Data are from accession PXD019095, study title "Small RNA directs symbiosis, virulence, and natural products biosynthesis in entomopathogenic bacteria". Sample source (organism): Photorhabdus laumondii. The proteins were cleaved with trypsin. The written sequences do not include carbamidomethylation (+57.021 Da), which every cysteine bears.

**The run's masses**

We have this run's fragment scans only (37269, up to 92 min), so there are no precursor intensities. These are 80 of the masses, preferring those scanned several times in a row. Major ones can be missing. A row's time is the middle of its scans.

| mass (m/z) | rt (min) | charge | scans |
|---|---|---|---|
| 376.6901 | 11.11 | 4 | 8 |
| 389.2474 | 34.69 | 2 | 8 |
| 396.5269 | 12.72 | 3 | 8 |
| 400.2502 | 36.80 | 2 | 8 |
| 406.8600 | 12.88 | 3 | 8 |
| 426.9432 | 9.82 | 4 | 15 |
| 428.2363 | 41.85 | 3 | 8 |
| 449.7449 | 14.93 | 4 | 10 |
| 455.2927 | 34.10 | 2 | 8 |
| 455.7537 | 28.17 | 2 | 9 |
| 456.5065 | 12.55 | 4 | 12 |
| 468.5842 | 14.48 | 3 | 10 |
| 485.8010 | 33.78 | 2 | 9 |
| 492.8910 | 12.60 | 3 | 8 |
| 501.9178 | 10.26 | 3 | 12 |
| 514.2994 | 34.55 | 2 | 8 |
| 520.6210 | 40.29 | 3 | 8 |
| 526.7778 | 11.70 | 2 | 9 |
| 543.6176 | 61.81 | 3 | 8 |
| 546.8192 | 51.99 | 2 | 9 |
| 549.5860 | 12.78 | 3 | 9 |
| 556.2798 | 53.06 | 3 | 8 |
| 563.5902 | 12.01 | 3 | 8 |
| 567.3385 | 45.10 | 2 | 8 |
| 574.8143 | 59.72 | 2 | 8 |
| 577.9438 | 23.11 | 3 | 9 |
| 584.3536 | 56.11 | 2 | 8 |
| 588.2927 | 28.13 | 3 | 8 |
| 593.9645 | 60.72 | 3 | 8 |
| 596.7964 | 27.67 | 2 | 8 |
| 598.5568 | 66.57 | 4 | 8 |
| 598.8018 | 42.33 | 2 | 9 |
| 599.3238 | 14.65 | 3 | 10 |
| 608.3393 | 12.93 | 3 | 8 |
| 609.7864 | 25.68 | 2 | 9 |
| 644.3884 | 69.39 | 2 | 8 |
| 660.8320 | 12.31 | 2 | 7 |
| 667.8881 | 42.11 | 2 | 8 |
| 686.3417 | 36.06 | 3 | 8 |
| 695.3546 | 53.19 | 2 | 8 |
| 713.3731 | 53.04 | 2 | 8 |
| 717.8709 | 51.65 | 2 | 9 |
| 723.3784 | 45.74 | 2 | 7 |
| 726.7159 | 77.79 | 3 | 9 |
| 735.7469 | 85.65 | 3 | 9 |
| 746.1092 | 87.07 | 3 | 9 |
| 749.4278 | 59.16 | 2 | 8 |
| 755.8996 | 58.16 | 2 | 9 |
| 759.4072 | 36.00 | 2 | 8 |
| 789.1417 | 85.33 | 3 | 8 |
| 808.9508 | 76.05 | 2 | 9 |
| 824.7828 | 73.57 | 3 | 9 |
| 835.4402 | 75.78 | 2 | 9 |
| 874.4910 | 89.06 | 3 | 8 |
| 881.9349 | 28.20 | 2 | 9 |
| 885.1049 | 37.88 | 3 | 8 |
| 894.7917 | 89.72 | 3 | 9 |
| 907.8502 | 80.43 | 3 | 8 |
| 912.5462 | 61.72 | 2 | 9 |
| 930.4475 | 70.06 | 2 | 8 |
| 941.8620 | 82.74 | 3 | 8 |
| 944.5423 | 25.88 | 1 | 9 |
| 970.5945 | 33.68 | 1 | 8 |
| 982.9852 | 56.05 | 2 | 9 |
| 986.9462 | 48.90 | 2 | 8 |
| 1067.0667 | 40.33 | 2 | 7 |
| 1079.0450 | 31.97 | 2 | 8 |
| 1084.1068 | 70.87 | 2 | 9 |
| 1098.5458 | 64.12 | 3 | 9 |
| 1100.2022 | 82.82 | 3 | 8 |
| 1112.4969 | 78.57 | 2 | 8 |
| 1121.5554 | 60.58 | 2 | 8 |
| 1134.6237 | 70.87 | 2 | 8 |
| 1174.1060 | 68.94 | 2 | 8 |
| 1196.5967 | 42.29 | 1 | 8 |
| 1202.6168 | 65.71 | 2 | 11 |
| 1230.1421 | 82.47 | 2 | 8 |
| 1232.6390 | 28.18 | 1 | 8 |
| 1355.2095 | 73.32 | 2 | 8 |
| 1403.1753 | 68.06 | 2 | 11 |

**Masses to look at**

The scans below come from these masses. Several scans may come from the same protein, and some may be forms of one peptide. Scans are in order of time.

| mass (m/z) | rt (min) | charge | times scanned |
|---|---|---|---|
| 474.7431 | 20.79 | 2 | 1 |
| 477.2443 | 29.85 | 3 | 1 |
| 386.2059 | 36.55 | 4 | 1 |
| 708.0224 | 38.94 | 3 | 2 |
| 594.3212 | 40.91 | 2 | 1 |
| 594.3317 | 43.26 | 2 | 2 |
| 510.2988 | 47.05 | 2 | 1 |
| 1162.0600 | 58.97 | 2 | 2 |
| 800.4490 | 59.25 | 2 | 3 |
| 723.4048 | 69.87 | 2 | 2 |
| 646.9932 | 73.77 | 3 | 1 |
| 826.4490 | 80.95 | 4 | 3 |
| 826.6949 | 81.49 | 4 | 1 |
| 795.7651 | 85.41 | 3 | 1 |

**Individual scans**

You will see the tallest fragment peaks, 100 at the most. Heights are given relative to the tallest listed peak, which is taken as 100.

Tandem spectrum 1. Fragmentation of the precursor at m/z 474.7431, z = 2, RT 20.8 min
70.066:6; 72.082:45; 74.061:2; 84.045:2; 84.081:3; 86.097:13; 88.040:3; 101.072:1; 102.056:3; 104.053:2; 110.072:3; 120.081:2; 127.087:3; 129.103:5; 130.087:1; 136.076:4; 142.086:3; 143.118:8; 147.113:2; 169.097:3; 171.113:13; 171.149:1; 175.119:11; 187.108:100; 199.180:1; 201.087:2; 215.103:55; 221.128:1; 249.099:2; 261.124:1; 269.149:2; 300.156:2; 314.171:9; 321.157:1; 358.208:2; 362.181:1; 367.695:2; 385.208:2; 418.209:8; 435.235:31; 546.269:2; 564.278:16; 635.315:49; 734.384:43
Plausible peptides:
1. DVVAEPYR [very strong]
Protein: Homoserine kinase (thrB, Q7N8Z5)
Fragment ions: y1 at 175.119, y3 at 435.235, y4 at 564.278, y5 at 635.315, y6 at 734.384, y6²⁺ at 367.695, b2 at 215.103, b3 at 314.171, b4 at 385.208, y2-NH3 at 321.157, y3-NH3 at 418.209, y4-H2O at 546.269, a1 at 88.040, a2 at 187.108, int VA-CO at 143.118, int VA at 171.113, int AE at 201.087, int PY at 261.124, int VAE at 300.156, imm. P at 70.066, imm. V at 72.082, imm. E-H2O at 84.045, imm. E at 102.056, imm. Y at 136.076

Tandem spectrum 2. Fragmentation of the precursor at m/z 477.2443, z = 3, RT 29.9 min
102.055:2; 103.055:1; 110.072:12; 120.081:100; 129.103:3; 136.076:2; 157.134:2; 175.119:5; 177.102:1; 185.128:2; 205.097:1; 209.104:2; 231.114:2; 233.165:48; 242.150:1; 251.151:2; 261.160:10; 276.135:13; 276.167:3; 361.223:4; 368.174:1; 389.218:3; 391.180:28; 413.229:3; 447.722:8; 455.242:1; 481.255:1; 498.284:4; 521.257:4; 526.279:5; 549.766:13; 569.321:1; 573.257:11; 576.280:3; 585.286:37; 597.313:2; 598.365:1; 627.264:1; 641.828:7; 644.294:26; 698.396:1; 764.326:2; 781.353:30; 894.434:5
Plausible peptides:
1. FLAGFIHACHTR [very strong]
Protein: Homoserine kinase (thrB, Q7N8Z5)
Fragment ions: y1 at 175.119, y2 at 276.167, y3 at 413.229, y4 at 573.257, y5 at 644.294, y6 at 781.353, y6²⁺ at 391.180, y7 at 894.434, y7²⁺ at 447.722, y8²⁺ at 521.257, y9²⁺ at 549.766, y10²⁺ at 585.286, y11²⁺ at 641.828, b2 at 261.160, b4 at 389.218, y5-NH3 at 627.264, y6-NH3 at 764.326, y10-H2O²⁺ at 576.280, a2 at 233.165, a4 at 361.223, int LA-CO at 157.134, int GF-CO at 177.102, int LA at 185.128, int GF at 205.097, int HA at 209.104, int LAG at 242.150, int IH at 251.151, int AGF at 276.135, int GFIH at 455.242, imm. H at 110.072, imm. F at 120.081

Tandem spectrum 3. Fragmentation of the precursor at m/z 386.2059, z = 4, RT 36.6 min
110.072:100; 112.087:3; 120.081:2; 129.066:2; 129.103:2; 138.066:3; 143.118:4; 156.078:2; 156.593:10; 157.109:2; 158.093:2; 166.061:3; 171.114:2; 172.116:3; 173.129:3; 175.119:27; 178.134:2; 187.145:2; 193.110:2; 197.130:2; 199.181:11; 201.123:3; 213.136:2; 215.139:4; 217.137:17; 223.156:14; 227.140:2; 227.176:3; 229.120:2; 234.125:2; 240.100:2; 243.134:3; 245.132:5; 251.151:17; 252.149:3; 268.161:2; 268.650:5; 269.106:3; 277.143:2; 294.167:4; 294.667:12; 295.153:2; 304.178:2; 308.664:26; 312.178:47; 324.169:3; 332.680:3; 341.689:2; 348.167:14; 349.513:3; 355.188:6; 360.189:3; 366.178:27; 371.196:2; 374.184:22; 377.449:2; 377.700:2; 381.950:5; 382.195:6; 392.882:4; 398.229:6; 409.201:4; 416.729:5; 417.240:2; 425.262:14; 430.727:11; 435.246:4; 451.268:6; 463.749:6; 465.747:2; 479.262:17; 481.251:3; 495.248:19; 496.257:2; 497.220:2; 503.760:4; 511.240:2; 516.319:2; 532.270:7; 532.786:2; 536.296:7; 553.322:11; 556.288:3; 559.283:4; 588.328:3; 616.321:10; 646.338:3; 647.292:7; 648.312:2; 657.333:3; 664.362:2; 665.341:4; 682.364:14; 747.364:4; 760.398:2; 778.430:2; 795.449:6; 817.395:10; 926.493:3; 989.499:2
Plausible peptides:
1. HIDLHMLEQIHR [very strong]
Protein: (2E,6E)-farnesyl diphosphate synthase (ispA, A0A6L9JRG9)
Fragment ions: y1 at 175.119, y2 at 312.178, y2²⁺ at 156.593, y3 at 425.262, y3²⁺ at 213.136, y4 at 553.322, y5 at 682.364, y5²⁺ at 341.689, y6 at 795.449, y6²⁺ at 398.229, y7 at 926.493, y7²⁺ at 463.749, y8³⁺ at 355.188, y9³⁺ at 392.882, y10²⁺ at 646.338, b2 at 251.151, b3 at 366.178, b4 at 479.262, b5 at 616.321, b5²⁺ at 308.664, b6 at 747.364, b6²⁺ at 374.184, b7²⁺ at 430.727, b8 at 989.499, b8²⁺ at 495.248, b9²⁺ at 559.283, y1-H2O at 157.109, y1-NH3 at 158.093, y2-H2O at 294.167, y2-NH3 at 295.153, y4-NH3 at 536.296, y4-NH3²⁺ at 268.650, y5-NH3 at 665.341, y5-H2O²⁺ at 332.680, b3-H2O at 348.167, a2 at 223.156, a4 at 451.268, a5 at 588.328, p-NH3⁴⁺ at 381.950, int ID-CO at 201.123, int LE-CO at 215.139, int ML-CO at 217.137, int ID at 229.120, int LE at 243.134, int ML at 245.132, int HM at 269.106, int LEQ at 371.196, int LHM at 382.195, int DLHM at 497.220, int HMLE at 511.240, imm. H at 110.072, imm. R-NH3 at 112.087

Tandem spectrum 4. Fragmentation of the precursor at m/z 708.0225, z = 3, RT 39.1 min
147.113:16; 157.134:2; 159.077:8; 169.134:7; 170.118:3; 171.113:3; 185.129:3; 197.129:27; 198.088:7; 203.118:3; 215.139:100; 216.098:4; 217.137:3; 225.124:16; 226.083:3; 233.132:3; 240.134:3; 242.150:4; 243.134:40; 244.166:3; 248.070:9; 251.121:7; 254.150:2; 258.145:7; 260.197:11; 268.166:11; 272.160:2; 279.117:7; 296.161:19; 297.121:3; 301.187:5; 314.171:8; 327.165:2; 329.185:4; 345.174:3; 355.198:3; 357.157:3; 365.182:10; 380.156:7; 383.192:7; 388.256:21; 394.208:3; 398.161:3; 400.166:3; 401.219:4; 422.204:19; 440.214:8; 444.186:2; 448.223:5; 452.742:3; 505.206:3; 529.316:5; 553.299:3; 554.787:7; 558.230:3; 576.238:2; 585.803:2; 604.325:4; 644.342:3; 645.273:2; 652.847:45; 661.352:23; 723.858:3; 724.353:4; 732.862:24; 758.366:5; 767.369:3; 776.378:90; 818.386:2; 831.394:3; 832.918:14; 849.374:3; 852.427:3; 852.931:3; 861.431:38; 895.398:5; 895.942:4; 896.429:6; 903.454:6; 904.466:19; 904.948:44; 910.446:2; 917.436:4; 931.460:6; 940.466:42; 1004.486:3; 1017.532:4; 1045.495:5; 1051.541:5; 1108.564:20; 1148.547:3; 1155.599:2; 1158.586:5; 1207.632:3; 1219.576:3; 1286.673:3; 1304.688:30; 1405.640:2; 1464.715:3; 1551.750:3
Plausible peptides: none found

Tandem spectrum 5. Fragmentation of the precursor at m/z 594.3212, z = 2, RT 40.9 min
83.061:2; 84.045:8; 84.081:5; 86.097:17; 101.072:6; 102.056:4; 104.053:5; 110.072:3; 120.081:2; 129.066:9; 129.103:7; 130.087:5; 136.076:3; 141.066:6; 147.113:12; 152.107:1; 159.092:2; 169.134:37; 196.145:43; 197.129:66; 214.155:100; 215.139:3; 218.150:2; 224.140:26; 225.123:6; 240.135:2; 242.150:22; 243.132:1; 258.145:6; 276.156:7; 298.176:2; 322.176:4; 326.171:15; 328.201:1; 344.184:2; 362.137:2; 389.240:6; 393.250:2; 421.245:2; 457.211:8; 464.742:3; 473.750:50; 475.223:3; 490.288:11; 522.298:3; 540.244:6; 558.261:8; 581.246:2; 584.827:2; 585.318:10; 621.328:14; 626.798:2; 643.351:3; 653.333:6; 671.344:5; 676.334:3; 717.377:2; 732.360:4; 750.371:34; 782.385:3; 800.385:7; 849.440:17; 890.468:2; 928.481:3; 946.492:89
Plausible peptides:
1. QLPVEMTLEK [very strong]
Protein: Homoserine kinase (thrB, Q7N8Z5)
Fragment ions: y1 at 147.113, y2 at 276.156, y3 at 389.240, y4 at 490.288, y5 at 621.328, y6 at 750.371, y7 at 849.440, y8 at 946.492, y8²⁺ at 473.750, b2 at 242.150, y1-H2O at 129.103, y1-NH3 at 130.087, y2-H2O at 258.145, y6-H2O at 732.360, y8-H2O at 928.481, y8-H2O²⁺ at 464.742, b2-H2O at 224.140, b2-NH3 at 225.123, b3-NH3 at 322.176, b4-NH3 at 421.245, a1 at 101.072, a2 at 214.155, p-H2O²⁺ at 585.318, int PV-CO at 169.134, int PV at 197.129, int TL at 215.139, int LE at 243.132, int PVE at 326.171, int TLE at 344.184, int EMT at 362.137, int PVEM at 457.211, int EMTL at 475.223, int PVEMT at 558.261, int PVEMTL at 671.344, imm. E-H2O at 84.045, imm. K-NH3 at 84.081, imm. L/I at 86.097, imm. E at 102.056, imm. M at 104.053

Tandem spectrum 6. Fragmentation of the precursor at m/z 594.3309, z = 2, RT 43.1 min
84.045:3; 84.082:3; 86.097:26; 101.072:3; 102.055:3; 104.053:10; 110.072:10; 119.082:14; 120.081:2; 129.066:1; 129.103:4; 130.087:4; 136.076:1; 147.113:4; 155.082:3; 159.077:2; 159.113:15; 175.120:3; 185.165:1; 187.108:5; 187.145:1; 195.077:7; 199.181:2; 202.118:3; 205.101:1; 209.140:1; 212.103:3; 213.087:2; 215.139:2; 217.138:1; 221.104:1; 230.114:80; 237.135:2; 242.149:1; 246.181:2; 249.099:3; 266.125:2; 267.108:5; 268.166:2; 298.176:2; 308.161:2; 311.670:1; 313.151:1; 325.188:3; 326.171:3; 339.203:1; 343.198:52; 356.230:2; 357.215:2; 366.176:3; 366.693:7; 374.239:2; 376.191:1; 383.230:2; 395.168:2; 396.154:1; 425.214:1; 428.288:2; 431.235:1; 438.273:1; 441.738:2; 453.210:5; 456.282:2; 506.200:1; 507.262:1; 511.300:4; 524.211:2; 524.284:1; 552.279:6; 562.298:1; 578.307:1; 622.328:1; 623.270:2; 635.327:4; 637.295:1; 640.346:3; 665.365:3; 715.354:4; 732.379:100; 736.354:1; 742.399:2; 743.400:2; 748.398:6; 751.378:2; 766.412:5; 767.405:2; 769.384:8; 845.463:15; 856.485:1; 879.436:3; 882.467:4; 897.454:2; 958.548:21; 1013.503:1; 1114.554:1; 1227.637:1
Plausible peptides:
1. TQLLPGFANAR [very strong]
Protein: Homoserine kinase (thrB, Q7N8Z5)
Fragment ions: y1 at 175.120, y4 at 431.235, y5 at 578.307, y6 at 635.327, y7 at 732.379, y7²⁺ at 366.693, y8 at 845.463, y9 at 958.548, b2 at 230.114, b3 at 343.198, b4 at 456.282, y7-NH3 at 715.354, b2-H2O at 212.103, b2-NH3 at 213.087, b3-H2O at 325.188, b3-NH3 at 326.171, b4-H2O at 438.273, a2 at 202.118, a4 at 428.288, int PG at 155.082, int GF at 205.101, int QL at 242.149, int LPG at 268.166, imm. Q-NH3 at 84.045, imm. L/I at 86.097, imm. Q at 101.072, imm. F at 120.081
Likely interfering peptide: SVEHVLTMIEEHQVK (3+, m/z 593.64): y1 at 147.113, b2 at 187.108, y2 at 246.181, y3 at 374.239, b4 at 453.210, y4 at 511.300, b5 at 552.279, y5 at 640.346, b6 at 665.365, b7 at 766.412, y6 at 769.384, y7 at 882.467, b8 at 897.454, y8 at 1013.503, y9 at 1114.554, y10 at 1227.637

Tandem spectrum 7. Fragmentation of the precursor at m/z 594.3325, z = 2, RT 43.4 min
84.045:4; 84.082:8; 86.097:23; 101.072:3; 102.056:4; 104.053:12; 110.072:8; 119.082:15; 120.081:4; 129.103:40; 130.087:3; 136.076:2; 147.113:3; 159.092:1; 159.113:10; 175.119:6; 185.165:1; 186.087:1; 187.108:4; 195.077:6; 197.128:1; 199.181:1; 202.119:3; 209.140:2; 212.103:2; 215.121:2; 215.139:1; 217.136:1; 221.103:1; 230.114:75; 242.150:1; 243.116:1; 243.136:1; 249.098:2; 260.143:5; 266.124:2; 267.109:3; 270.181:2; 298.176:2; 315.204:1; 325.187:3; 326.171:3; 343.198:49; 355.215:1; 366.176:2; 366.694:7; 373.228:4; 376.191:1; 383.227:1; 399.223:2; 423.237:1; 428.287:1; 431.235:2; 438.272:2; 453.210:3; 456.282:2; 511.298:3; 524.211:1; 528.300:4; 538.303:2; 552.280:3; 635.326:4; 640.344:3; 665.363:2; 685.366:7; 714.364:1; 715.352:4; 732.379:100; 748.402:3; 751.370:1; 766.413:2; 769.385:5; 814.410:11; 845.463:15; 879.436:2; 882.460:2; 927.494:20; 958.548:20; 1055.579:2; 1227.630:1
The same precursor as scan 6 and at about the same time. Recurring here: that scan's b4, y1, y4, y6, y7, y7²⁺, y8 and y9.
Plausible peptides:
1. TQLLPGFANAR [very strong]
Protein: Homoserine kinase (thrB, Q7N8Z5)
Fragment ions: y1 at 175.119, y4 at 431.235, y6 at 635.326, y7 at 732.379, y7²⁺ at 366.694, y8 at 845.463, y8²⁺ at 423.237, y9 at 958.548, b2 at 230.114, b3 at 343.198, b4 at 456.282, y7-NH3 at 715.352, b2-H2O at 212.103, b3-H2O at 325.187, b3-NH3 at 326.171, b4-H2O at 438.272, a2 at 202.119, a3 at 315.204, a4 at 428.287, int AN at 186.087, int QL at 242.150, imm. Q-NH3 at 84.045, imm. L/I at 86.097, imm. Q at 101.072, imm. F at 120.081
Likely interfering peptide: SVEHVLTMIEEHQVK (3+, m/z 593.64): y1 at 147.113, b2 at 187.108, b4 at 453.210, y4 at 511.298, b5 at 552.280, y5 at 640.344, b6 at 665.363, b7 at 766.413, y6 at 769.385, y7 at 882.460, y10 at 1227.630

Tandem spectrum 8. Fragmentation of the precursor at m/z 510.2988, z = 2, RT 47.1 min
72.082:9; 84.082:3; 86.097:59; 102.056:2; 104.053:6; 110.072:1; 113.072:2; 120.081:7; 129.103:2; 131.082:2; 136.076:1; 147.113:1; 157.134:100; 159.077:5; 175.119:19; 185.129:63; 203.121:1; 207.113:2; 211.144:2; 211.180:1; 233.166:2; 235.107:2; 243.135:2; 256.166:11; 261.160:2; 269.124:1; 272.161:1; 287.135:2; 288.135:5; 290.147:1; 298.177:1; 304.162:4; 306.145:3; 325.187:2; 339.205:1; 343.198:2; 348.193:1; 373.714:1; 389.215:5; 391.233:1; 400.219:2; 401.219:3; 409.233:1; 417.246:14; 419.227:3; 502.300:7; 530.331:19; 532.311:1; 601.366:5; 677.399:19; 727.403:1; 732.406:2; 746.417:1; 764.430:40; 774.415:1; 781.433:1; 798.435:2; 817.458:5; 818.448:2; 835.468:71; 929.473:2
Plausible peptides:
1. ALASFIIER [very strong]
Protein: (2E,6E)-farnesyl diphosphate synthase (ispA, A0A6L9JRG9)
Fragment ions: y1 at 175.119, y2 at 304.162, y3 at 417.246, y4 at 530.331, y5 at 677.399, y5²⁺ at 339.205, y6 at 764.430, y7 at 835.468, b2 at 185.129, b3 at 256.166, b4 at 343.198, y2-NH3 at 287.135, y3-NH3 at 400.219, y6-H2O at 746.417, y6-H2O²⁺ at 373.714, y7-H2O at 817.458, y7-NH3 at 818.448, y7-H2O²⁺ at 409.233, b4-H2O at 325.187, a2 at 157.134, int AS-CO at 131.082, int AS at 159.077, int SF-CO at 207.113, int FI-CO at 233.166, int SF at 235.107, int IE at 243.135, int FI at 261.160, int LAS at 272.161, int ASF-H2O at 288.135, int ASF at 306.145, int SFI at 348.193, int LASF at 419.227, imm. L/I at 86.097, imm. E at 102.056, imm. F at 120.081

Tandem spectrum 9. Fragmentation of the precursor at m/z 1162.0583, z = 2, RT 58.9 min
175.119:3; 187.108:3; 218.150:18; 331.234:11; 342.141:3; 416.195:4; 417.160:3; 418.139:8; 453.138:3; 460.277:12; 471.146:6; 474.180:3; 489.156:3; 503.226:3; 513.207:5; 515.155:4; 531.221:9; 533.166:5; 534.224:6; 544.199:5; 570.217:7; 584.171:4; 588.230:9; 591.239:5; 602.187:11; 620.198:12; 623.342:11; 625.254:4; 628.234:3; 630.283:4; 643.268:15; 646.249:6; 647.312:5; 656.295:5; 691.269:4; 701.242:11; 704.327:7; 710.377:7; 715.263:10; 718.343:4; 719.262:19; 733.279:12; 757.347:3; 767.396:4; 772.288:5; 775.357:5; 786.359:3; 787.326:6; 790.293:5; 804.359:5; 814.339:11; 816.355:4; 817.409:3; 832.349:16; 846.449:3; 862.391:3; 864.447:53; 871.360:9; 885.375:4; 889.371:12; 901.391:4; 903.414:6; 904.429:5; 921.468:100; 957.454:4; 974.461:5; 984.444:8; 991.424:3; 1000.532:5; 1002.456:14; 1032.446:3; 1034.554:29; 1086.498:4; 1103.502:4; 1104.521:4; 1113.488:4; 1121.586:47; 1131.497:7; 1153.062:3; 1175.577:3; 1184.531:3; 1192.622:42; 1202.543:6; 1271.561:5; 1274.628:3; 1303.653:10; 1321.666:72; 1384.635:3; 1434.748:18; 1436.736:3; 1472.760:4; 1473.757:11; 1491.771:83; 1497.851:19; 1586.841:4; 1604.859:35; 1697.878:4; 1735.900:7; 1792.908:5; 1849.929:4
Plausible peptides: unidentified

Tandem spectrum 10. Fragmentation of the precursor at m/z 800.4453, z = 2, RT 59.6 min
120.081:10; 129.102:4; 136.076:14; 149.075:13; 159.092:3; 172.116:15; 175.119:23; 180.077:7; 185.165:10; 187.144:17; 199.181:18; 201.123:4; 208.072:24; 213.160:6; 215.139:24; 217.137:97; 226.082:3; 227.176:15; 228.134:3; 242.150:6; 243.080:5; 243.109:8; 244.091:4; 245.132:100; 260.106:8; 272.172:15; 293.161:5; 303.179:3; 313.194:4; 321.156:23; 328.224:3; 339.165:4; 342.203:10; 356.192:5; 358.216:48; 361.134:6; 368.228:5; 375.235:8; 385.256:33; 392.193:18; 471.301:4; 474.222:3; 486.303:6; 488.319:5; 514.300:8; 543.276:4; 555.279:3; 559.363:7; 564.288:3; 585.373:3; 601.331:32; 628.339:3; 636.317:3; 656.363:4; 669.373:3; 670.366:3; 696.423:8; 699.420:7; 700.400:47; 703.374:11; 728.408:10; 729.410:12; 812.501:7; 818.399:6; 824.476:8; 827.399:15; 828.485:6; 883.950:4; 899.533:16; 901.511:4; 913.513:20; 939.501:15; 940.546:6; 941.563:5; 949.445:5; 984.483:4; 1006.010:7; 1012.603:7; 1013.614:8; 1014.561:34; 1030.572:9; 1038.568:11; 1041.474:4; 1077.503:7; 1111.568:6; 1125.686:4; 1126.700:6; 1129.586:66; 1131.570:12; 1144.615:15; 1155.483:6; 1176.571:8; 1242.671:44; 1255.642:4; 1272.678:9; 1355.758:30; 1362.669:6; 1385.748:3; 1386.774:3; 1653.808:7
Plausible peptides:
1. MILLDTNVVSEPLR [very strong]
Protein: Ribonuclease VapC (vapC, A0A6L9JKK2)
Fragment ions: y1 at 175.119, y3 at 385.256, y4 at 514.300, y5 at 601.331, y6 at 700.400, y8 at 913.513, y9 at 1014.561, y10 at 1129.586, y11 at 1242.671, y12 at 1355.758, b2 at 245.132, b3 at 358.216, b4 at 471.301, y3-NH3 at 368.228, y10-H2O at 1111.568, a2 at 217.137, int IL-CO at 199.181, int IL at 227.176, int LLD at 342.203

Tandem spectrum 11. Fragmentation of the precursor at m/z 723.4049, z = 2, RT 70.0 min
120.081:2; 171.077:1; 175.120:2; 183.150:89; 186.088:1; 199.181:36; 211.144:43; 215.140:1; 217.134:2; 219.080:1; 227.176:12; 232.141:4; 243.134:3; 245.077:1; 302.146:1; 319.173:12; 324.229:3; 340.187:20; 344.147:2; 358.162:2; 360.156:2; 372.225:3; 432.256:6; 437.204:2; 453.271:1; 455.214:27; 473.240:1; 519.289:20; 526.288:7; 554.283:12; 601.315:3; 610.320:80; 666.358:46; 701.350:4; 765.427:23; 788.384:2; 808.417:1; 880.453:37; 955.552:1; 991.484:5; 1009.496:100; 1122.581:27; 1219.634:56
Plausible peptides: no peptide assigned

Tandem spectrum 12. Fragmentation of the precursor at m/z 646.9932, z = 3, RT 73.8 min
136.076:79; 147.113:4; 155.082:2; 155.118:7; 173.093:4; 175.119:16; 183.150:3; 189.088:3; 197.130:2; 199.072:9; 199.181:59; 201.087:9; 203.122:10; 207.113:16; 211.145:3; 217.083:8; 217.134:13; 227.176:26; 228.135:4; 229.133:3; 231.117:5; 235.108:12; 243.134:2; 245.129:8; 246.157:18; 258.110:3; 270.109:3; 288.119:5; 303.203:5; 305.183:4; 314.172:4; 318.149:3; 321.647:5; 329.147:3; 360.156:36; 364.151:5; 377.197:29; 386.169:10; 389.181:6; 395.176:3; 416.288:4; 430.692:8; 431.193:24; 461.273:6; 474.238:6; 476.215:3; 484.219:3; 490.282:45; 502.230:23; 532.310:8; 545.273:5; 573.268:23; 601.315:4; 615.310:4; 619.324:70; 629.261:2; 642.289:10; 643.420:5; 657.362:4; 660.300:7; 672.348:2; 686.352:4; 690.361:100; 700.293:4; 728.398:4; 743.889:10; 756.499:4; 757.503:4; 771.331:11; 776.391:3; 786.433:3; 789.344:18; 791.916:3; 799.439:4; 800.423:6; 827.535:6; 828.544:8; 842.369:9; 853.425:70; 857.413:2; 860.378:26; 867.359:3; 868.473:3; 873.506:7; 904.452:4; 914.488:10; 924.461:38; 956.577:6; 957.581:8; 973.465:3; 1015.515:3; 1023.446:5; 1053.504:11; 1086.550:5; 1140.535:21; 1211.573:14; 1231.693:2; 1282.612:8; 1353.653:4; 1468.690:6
Plausible peptides:
1. ILPFDAAASEAYAEIMAR [very strong]
Protein: Ribonuclease VapC (vapC, A0A6L9JKK2)
Fragment ions: y1 at 175.119, y2 at 246.157, y3 at 377.197, y4 at 490.282, y5 at 619.324, y6 at 690.361, y7 at 853.425, y8 at 924.461, y9 at 1053.504, y10 at 1140.535, y11 at 1211.573, y12 at 1282.612, y13 at 1353.653, b2 at 227.176, b6 at 657.362, b7 at 728.398, b8 at 799.439, b10 at 1015.515, b11 at 1086.550, y5-H2O at 601.315, y6-H2O at 672.348, a2 at 199.181, int EA-CO at 173.093, int LP-CO at 183.150, int SE-CO at 189.088, int SE-H2O at 199.072, int EA at 201.087, int AY-CO at 207.113, int LP at 211.145, int SE at 217.083, int PF-CO at 217.134, int AY at 235.108, int EI at 243.134, int PF at 245.129, int DAA at 258.110, int ASE-H2O at 270.109, int ASE at 288.119, int AEI at 314.172, int DAAA at 329.147, int PFD at 360.156, int EAY at 364.151, int PFDA at 431.193, int PFDAA at 502.230, int PFDAAA at 573.268, imm. Y at 136.076
Likely interfering peptide: VMSPYQCLEALNILGVK (3+, m/z 645.68): y1 at 147.113, b2 at 231.117, y3 at 303.203, b3 at 318.149, y4 at 416.288, y6 at 643.420, y7 at 756.499, y8 at 827.535, y9 at 956.577

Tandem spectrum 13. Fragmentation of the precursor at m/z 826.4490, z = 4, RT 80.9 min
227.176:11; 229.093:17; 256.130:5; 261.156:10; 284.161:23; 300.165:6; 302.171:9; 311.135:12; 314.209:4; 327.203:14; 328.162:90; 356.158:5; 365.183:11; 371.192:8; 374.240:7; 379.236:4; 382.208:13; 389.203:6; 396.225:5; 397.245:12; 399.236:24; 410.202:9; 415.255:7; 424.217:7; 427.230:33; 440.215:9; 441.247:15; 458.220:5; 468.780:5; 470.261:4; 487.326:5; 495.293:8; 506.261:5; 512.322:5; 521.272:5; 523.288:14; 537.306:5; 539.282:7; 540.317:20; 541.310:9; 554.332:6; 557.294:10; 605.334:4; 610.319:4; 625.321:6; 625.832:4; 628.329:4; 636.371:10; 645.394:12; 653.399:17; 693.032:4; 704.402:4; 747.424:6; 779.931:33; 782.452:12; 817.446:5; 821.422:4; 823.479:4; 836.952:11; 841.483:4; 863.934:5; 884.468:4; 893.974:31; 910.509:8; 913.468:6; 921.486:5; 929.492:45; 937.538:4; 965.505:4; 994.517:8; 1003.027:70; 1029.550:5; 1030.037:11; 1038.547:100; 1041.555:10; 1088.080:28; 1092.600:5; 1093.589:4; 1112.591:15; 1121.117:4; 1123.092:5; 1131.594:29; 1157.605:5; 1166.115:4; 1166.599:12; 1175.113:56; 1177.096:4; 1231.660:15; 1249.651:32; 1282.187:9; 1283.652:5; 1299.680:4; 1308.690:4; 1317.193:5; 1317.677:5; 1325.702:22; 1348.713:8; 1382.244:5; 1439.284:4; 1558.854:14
Plausible peptides:
1. VNNVLISTLSSVAFANNPLVHAMQHGTLLGGK [very strong]
Protein: (2E,6E)-farnesyl diphosphate synthase (ispA, A0A6L9JRG9)
Fragment ions: y3 at 261.156, y4 at 374.240, y5 at 487.326, y7 at 645.394, y8 at 782.452, y9 at 910.509, y11 at 1112.591, y12 at 1249.651, y12²⁺ at 625.321, y13 at 1348.713, y15 at 1558.854, y15²⁺ at 779.931, y16²⁺ at 836.952, y17²⁺ at 893.974, y18²⁺ at 929.492, y19²⁺ at 1003.027, y20²⁺ at 1038.547, y21²⁺ at 1088.080, y23²⁺ at 1175.113, y24²⁺ at 1231.660, y25²⁺ at 1282.187, y26²⁺ at 1325.702, y27²⁺ at 1382.244, b3 at 328.162, b4 at 427.230, b5 at 540.317, b6 at 653.399, b8 at 841.483, y19-NH3²⁺ at 994.517, y20-H2O²⁺ at 1029.550, y20-NH3²⁺ at 1030.037, y23-H2O²⁺ at 1166.115, y23-NH3²⁺ at 1166.599, y26-NH3²⁺ at 1317.193, b3-NH3 at 311.135, b4-NH3 at 410.202, b5-NH3 at 523.288, b6-NH3 at 636.371, b9-NH3 at 937.538, b22-NH3²⁺ at 1123.092, a3 at 300.165, a4 at 399.236, a5 at 512.322, int LI at 227.176, int NN at 229.093, int IST-H2O at 284.161, int IST at 302.171, int LIS at 314.209, int NVL at 327.203, int STLS at 389.203, int LIST at 415.255, int NNVL at 441.247, y12²⁺ iso1 at 625.832, y26-NH3²⁺ iso1 at 1317.677

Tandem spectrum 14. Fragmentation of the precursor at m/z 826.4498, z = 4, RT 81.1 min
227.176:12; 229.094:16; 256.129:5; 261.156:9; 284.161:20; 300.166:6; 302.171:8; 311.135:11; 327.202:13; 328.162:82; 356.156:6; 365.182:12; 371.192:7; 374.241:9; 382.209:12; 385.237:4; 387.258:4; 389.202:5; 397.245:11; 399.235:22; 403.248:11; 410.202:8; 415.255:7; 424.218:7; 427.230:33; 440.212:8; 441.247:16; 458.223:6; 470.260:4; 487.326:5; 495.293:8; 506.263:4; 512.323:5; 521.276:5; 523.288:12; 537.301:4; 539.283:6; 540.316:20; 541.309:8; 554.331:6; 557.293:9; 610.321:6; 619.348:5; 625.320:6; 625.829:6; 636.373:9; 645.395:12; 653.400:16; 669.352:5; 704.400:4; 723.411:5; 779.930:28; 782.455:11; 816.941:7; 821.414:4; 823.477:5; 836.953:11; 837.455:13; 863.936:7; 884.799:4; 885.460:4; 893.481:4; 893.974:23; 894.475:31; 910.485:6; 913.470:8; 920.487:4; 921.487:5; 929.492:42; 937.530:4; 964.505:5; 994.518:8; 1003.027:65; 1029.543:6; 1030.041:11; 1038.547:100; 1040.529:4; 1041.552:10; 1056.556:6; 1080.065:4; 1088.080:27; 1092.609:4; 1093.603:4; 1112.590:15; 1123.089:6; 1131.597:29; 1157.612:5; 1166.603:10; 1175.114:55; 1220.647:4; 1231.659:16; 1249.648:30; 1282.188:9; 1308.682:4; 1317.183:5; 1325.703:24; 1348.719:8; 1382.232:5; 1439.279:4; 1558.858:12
The same precursor as scan 13 and at about the same time. Recurring here: scan 13's y19²⁺, y20²⁺, y21²⁺, y23²⁺, y24²⁺, y25²⁺, y26²⁺ and y27²⁺.
Plausible peptides:
1. VNNVLISTLSSVAFANNPLVHAMQHGTLLGGK [very strong]
Protein: (2E,6E)-farnesyl diphosphate synthase (ispA, A0A6L9JRG9)
Fragment ions: y3 at 261.156, y4 at 374.241, y5 at 487.326, y7 at 645.395, y8 at 782.455, y10 at 1041.552, y10²⁺ at 521.276, y11 at 1112.590, y12 at 1249.648, y13 at 1348.719, y15 at 1558.858, y15²⁺ at 779.930, y16²⁺ at 836.953, y17²⁺ at 893.974, y18²⁺ at 929.492, y19²⁺ at 1003.027, y20²⁺ at 1038.547, y21²⁺ at 1088.080, y23²⁺ at 1175.114, y24²⁺ at 1231.659, y25²⁺ at 1282.188, y26²⁺ at 1325.703, y27²⁺ at 1382.232, b3 at 328.162, b4 at 427.230, b5 at 540.316, b6 at 653.400, y9-NH3 at 893.481, y17-NH3²⁺ at 885.460, y18-H2O²⁺ at 920.487, y19-NH3²⁺ at 994.518, y20-H2O²⁺ at 1029.543, y20-NH3²⁺ at 1030.041, y23-NH3²⁺ at 1166.603, y26-NH3²⁺ at 1317.183, b3-NH3 at 311.135, b4-NH3 at 410.202, b5-NH3 at 523.288, b6-NH3 at 636.373, b7-NH3 at 723.411, b8-H2O at 823.477, b9-NH3 at 937.530, a3 at 300.166, a4 at 399.235, a5 at 512.323, int LI at 227.176, int NN at 229.094, int IST-H2O at 284.161, int IST at 302.171, int NVL at 327.202, int STLS at 389.202, int LIST at 415.255, int NNVL at 441.247, y16²⁺ iso1 at 837.455, y17²⁺ iso1 at 894.475

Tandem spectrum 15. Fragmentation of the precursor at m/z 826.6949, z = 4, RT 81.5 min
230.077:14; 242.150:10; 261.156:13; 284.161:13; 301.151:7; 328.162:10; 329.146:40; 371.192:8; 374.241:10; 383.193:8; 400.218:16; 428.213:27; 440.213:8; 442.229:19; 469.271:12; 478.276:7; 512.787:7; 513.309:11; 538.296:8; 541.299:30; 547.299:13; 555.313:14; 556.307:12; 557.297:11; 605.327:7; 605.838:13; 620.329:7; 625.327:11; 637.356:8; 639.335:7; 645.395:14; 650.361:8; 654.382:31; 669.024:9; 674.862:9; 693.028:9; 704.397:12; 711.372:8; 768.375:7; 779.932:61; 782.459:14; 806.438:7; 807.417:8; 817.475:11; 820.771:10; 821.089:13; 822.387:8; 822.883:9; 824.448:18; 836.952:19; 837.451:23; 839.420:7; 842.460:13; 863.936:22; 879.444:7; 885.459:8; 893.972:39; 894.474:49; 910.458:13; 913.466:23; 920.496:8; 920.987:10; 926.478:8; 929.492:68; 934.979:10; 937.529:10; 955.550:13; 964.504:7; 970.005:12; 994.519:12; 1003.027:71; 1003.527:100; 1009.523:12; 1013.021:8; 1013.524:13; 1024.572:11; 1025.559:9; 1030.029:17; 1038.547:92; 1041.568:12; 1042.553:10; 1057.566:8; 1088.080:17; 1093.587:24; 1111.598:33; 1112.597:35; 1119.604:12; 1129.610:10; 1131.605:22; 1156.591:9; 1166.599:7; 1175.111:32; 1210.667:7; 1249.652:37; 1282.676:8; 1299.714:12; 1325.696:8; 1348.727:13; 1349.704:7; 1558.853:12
Plausible peptides:
1. VN[+0.9840]NVLISTLSSVAFANNPLVHAMQHGTLLGGK [weak]
2. VNN[+0.9840]VLISTLSSVAFANNPLVHAMQHGTLLGGK [weak]
Localization is not certain.
Protein: (2E,6E)-farnesyl diphosphate synthase (ispA, A0A6L9JRG9)
Fragment ions for the first candidate: y3 at 261.156, y4 at 374.241, y7 at 645.395, y8 at 782.459, y11 at 1112.597, y12 at 1249.652, y12²⁺ at 625.327, y13 at 1348.727, y13²⁺ at 674.862, y15 at 1558.853, y15²⁺ at 779.932, y16²⁺ at 836.952, y17²⁺ at 893.972, y18²⁺ at 929.492, y19²⁺ at 1003.027, y19³⁺ at 669.024, y20²⁺ at 1038.547, y21²⁺ at 1088.080, y22²⁺ at 1131.605, y23²⁺ at 1175.111, y26²⁺ at 1325.696, b3 at 329.146, b4 at 428.213, b5 at 541.299, b6 at 654.382, b8 at 842.460, b9 at 955.550, b11 at 1129.610, b13 at 1299.714, y17-NH3²⁺ at 885.459, y18-H2O²⁺ at 920.496, y18-NH3²⁺ at 920.987, y19-NH3²⁺ at 994.519, y20-NH3²⁺ at 1030.029, y23-NH3²⁺ at 1166.599, b6-NH3 at 637.356, b8-H2O at 824.448, b9-H2O at 937.529, b10-H2O at 1024.572, b10-NH3 at 1025.559, b11-H2O at 1111.598, b12-H2O at 1210.667, b26-H2O²⁺ at 1349.704, a3 at 301.151, a4 at 400.218, a5 at 513.309, int N[+0.9840]N at 230.077, int N[+0.9840]NVL at 442.229, y16²⁺ iso1 at 837.451, y17²⁺ iso1 at 894.474, y19²⁺ iso1 at 1003.527

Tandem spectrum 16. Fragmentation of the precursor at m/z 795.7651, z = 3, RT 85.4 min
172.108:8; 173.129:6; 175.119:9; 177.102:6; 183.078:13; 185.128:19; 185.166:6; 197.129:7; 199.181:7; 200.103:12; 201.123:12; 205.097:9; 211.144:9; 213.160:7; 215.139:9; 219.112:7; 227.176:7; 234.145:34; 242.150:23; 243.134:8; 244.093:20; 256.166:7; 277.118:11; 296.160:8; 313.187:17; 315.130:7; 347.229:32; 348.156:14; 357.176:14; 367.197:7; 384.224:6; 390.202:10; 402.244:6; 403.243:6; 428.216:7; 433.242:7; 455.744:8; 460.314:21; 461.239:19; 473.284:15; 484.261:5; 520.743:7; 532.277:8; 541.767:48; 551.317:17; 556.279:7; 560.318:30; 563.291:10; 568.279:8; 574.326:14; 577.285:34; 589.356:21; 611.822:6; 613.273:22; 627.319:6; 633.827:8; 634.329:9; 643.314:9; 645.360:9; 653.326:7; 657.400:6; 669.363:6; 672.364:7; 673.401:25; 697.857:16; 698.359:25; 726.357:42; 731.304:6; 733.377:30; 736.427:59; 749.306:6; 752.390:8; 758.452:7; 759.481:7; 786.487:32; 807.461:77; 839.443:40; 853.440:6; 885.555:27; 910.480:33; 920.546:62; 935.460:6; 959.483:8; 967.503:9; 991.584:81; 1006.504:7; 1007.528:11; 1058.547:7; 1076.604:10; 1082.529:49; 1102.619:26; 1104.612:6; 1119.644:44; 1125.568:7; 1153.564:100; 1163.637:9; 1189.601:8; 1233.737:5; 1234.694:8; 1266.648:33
Plausible peptides:
1. FGEAHAILAGDALQALAFEILSK [very strong]
Protein: (2E,6E)-farnesyl diphosphate synthase (ispA, A0A6L9JRG9)
Fragment ions: y2 at 234.145, y3 at 347.229, y4 at 460.314, y5 at 589.356, y6 at 736.427, y7 at 807.461, y8 at 920.546, y9 at 991.584, y10 at 1119.644, b2 at 205.097, b6 at 613.273, b7 at 726.357, b8 at 839.443, b9 at 910.480, b9²⁺ at 455.744, b10 at 967.503, b11 at 1082.529, b11²⁺ at 541.767, b12 at 1153.564, b12²⁺ at 577.285, b13 at 1266.648, b13²⁺ at 633.827, b14²⁺ at 697.857, b15²⁺ at 733.377, y10-NH3 at 1102.619, y10-H2O²⁺ at 551.317, b12-H2O²⁺ at 568.279, a2 at 177.102, a7 at 698.359, a12 at 1125.568, int QA-CO at 172.108, int LS-CO at 173.129, int AI at 185.128, int IL-CO at 199.181, int QA at 200.103, int LS at 201.123, int EI-CO at 215.139, int AF at 219.112, int IL at 227.176, int LQ at 242.150, int EI at 243.134, int AGD at 244.093, int ALA at 256.166, int FE at 277.118, int ALQ at 313.187, int AGDA at 315.130, int AFE at 348.156, int LAGD at 357.176, int ALQA at 384.224, int FEI at 390.202, int DALQ at 428.216, int LAFE at 461.239, b13²⁺ iso1 at 634.329

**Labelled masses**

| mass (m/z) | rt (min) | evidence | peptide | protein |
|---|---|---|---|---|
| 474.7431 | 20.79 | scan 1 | DVVAEPYR | thrB |
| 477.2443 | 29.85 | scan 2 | FLAGFIHACHTR | thrB |
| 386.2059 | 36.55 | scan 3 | HIDLHMLEQIHR | ispA |
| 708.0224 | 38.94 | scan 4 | unknown | - |
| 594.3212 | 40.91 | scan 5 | QLPVEMTLEK | thrB |
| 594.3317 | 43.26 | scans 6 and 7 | TQLLPGFANAR | thrB |
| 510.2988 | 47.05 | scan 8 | ALASFIIER | ispA |
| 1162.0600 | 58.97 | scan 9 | unknown | - |
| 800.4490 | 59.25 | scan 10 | MILLDTNVVSEPLR | vapC |
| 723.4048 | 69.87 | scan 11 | unknown | - |
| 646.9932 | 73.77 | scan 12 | ILPFDAAASEAYAEIMAR | vapC |
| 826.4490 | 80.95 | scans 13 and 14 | VNNVLISTLSSVAFANNPLVHAMQHGTLLGGK | ispA |
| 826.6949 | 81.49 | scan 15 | VN[+0.9840]NVLISTLSSVAFANNPLVHAMQHGTLLGGK (site uncertain) | ispA |
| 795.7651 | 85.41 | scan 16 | FGEAHAILAGDALQALAFEILSK | ispA |

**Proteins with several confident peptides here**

- Scans 1, 2, 5, 6 and 7: 4 peptides of Homoserine kinase (thrB, Q7N8Z5). These scans cover residues 79-88, 206-217 and 228-246 of its 309 residues.
- Scans 3, 8, 13, 14, 15 and 16: 4 peptides of (2E,6E)-farnesyl diphosphate synthase (ispA, A0A6L9JRG9). These scans cover residues 20-51, 111-133, 174-185 and 295-303 of its 305 residues.
- Scans 10 and 12: 2 peptides of Ribonuclease VapC (vapC, A0A6L9JKK2). These scans cover residues 1-14 and 75-92 of its 139 residues.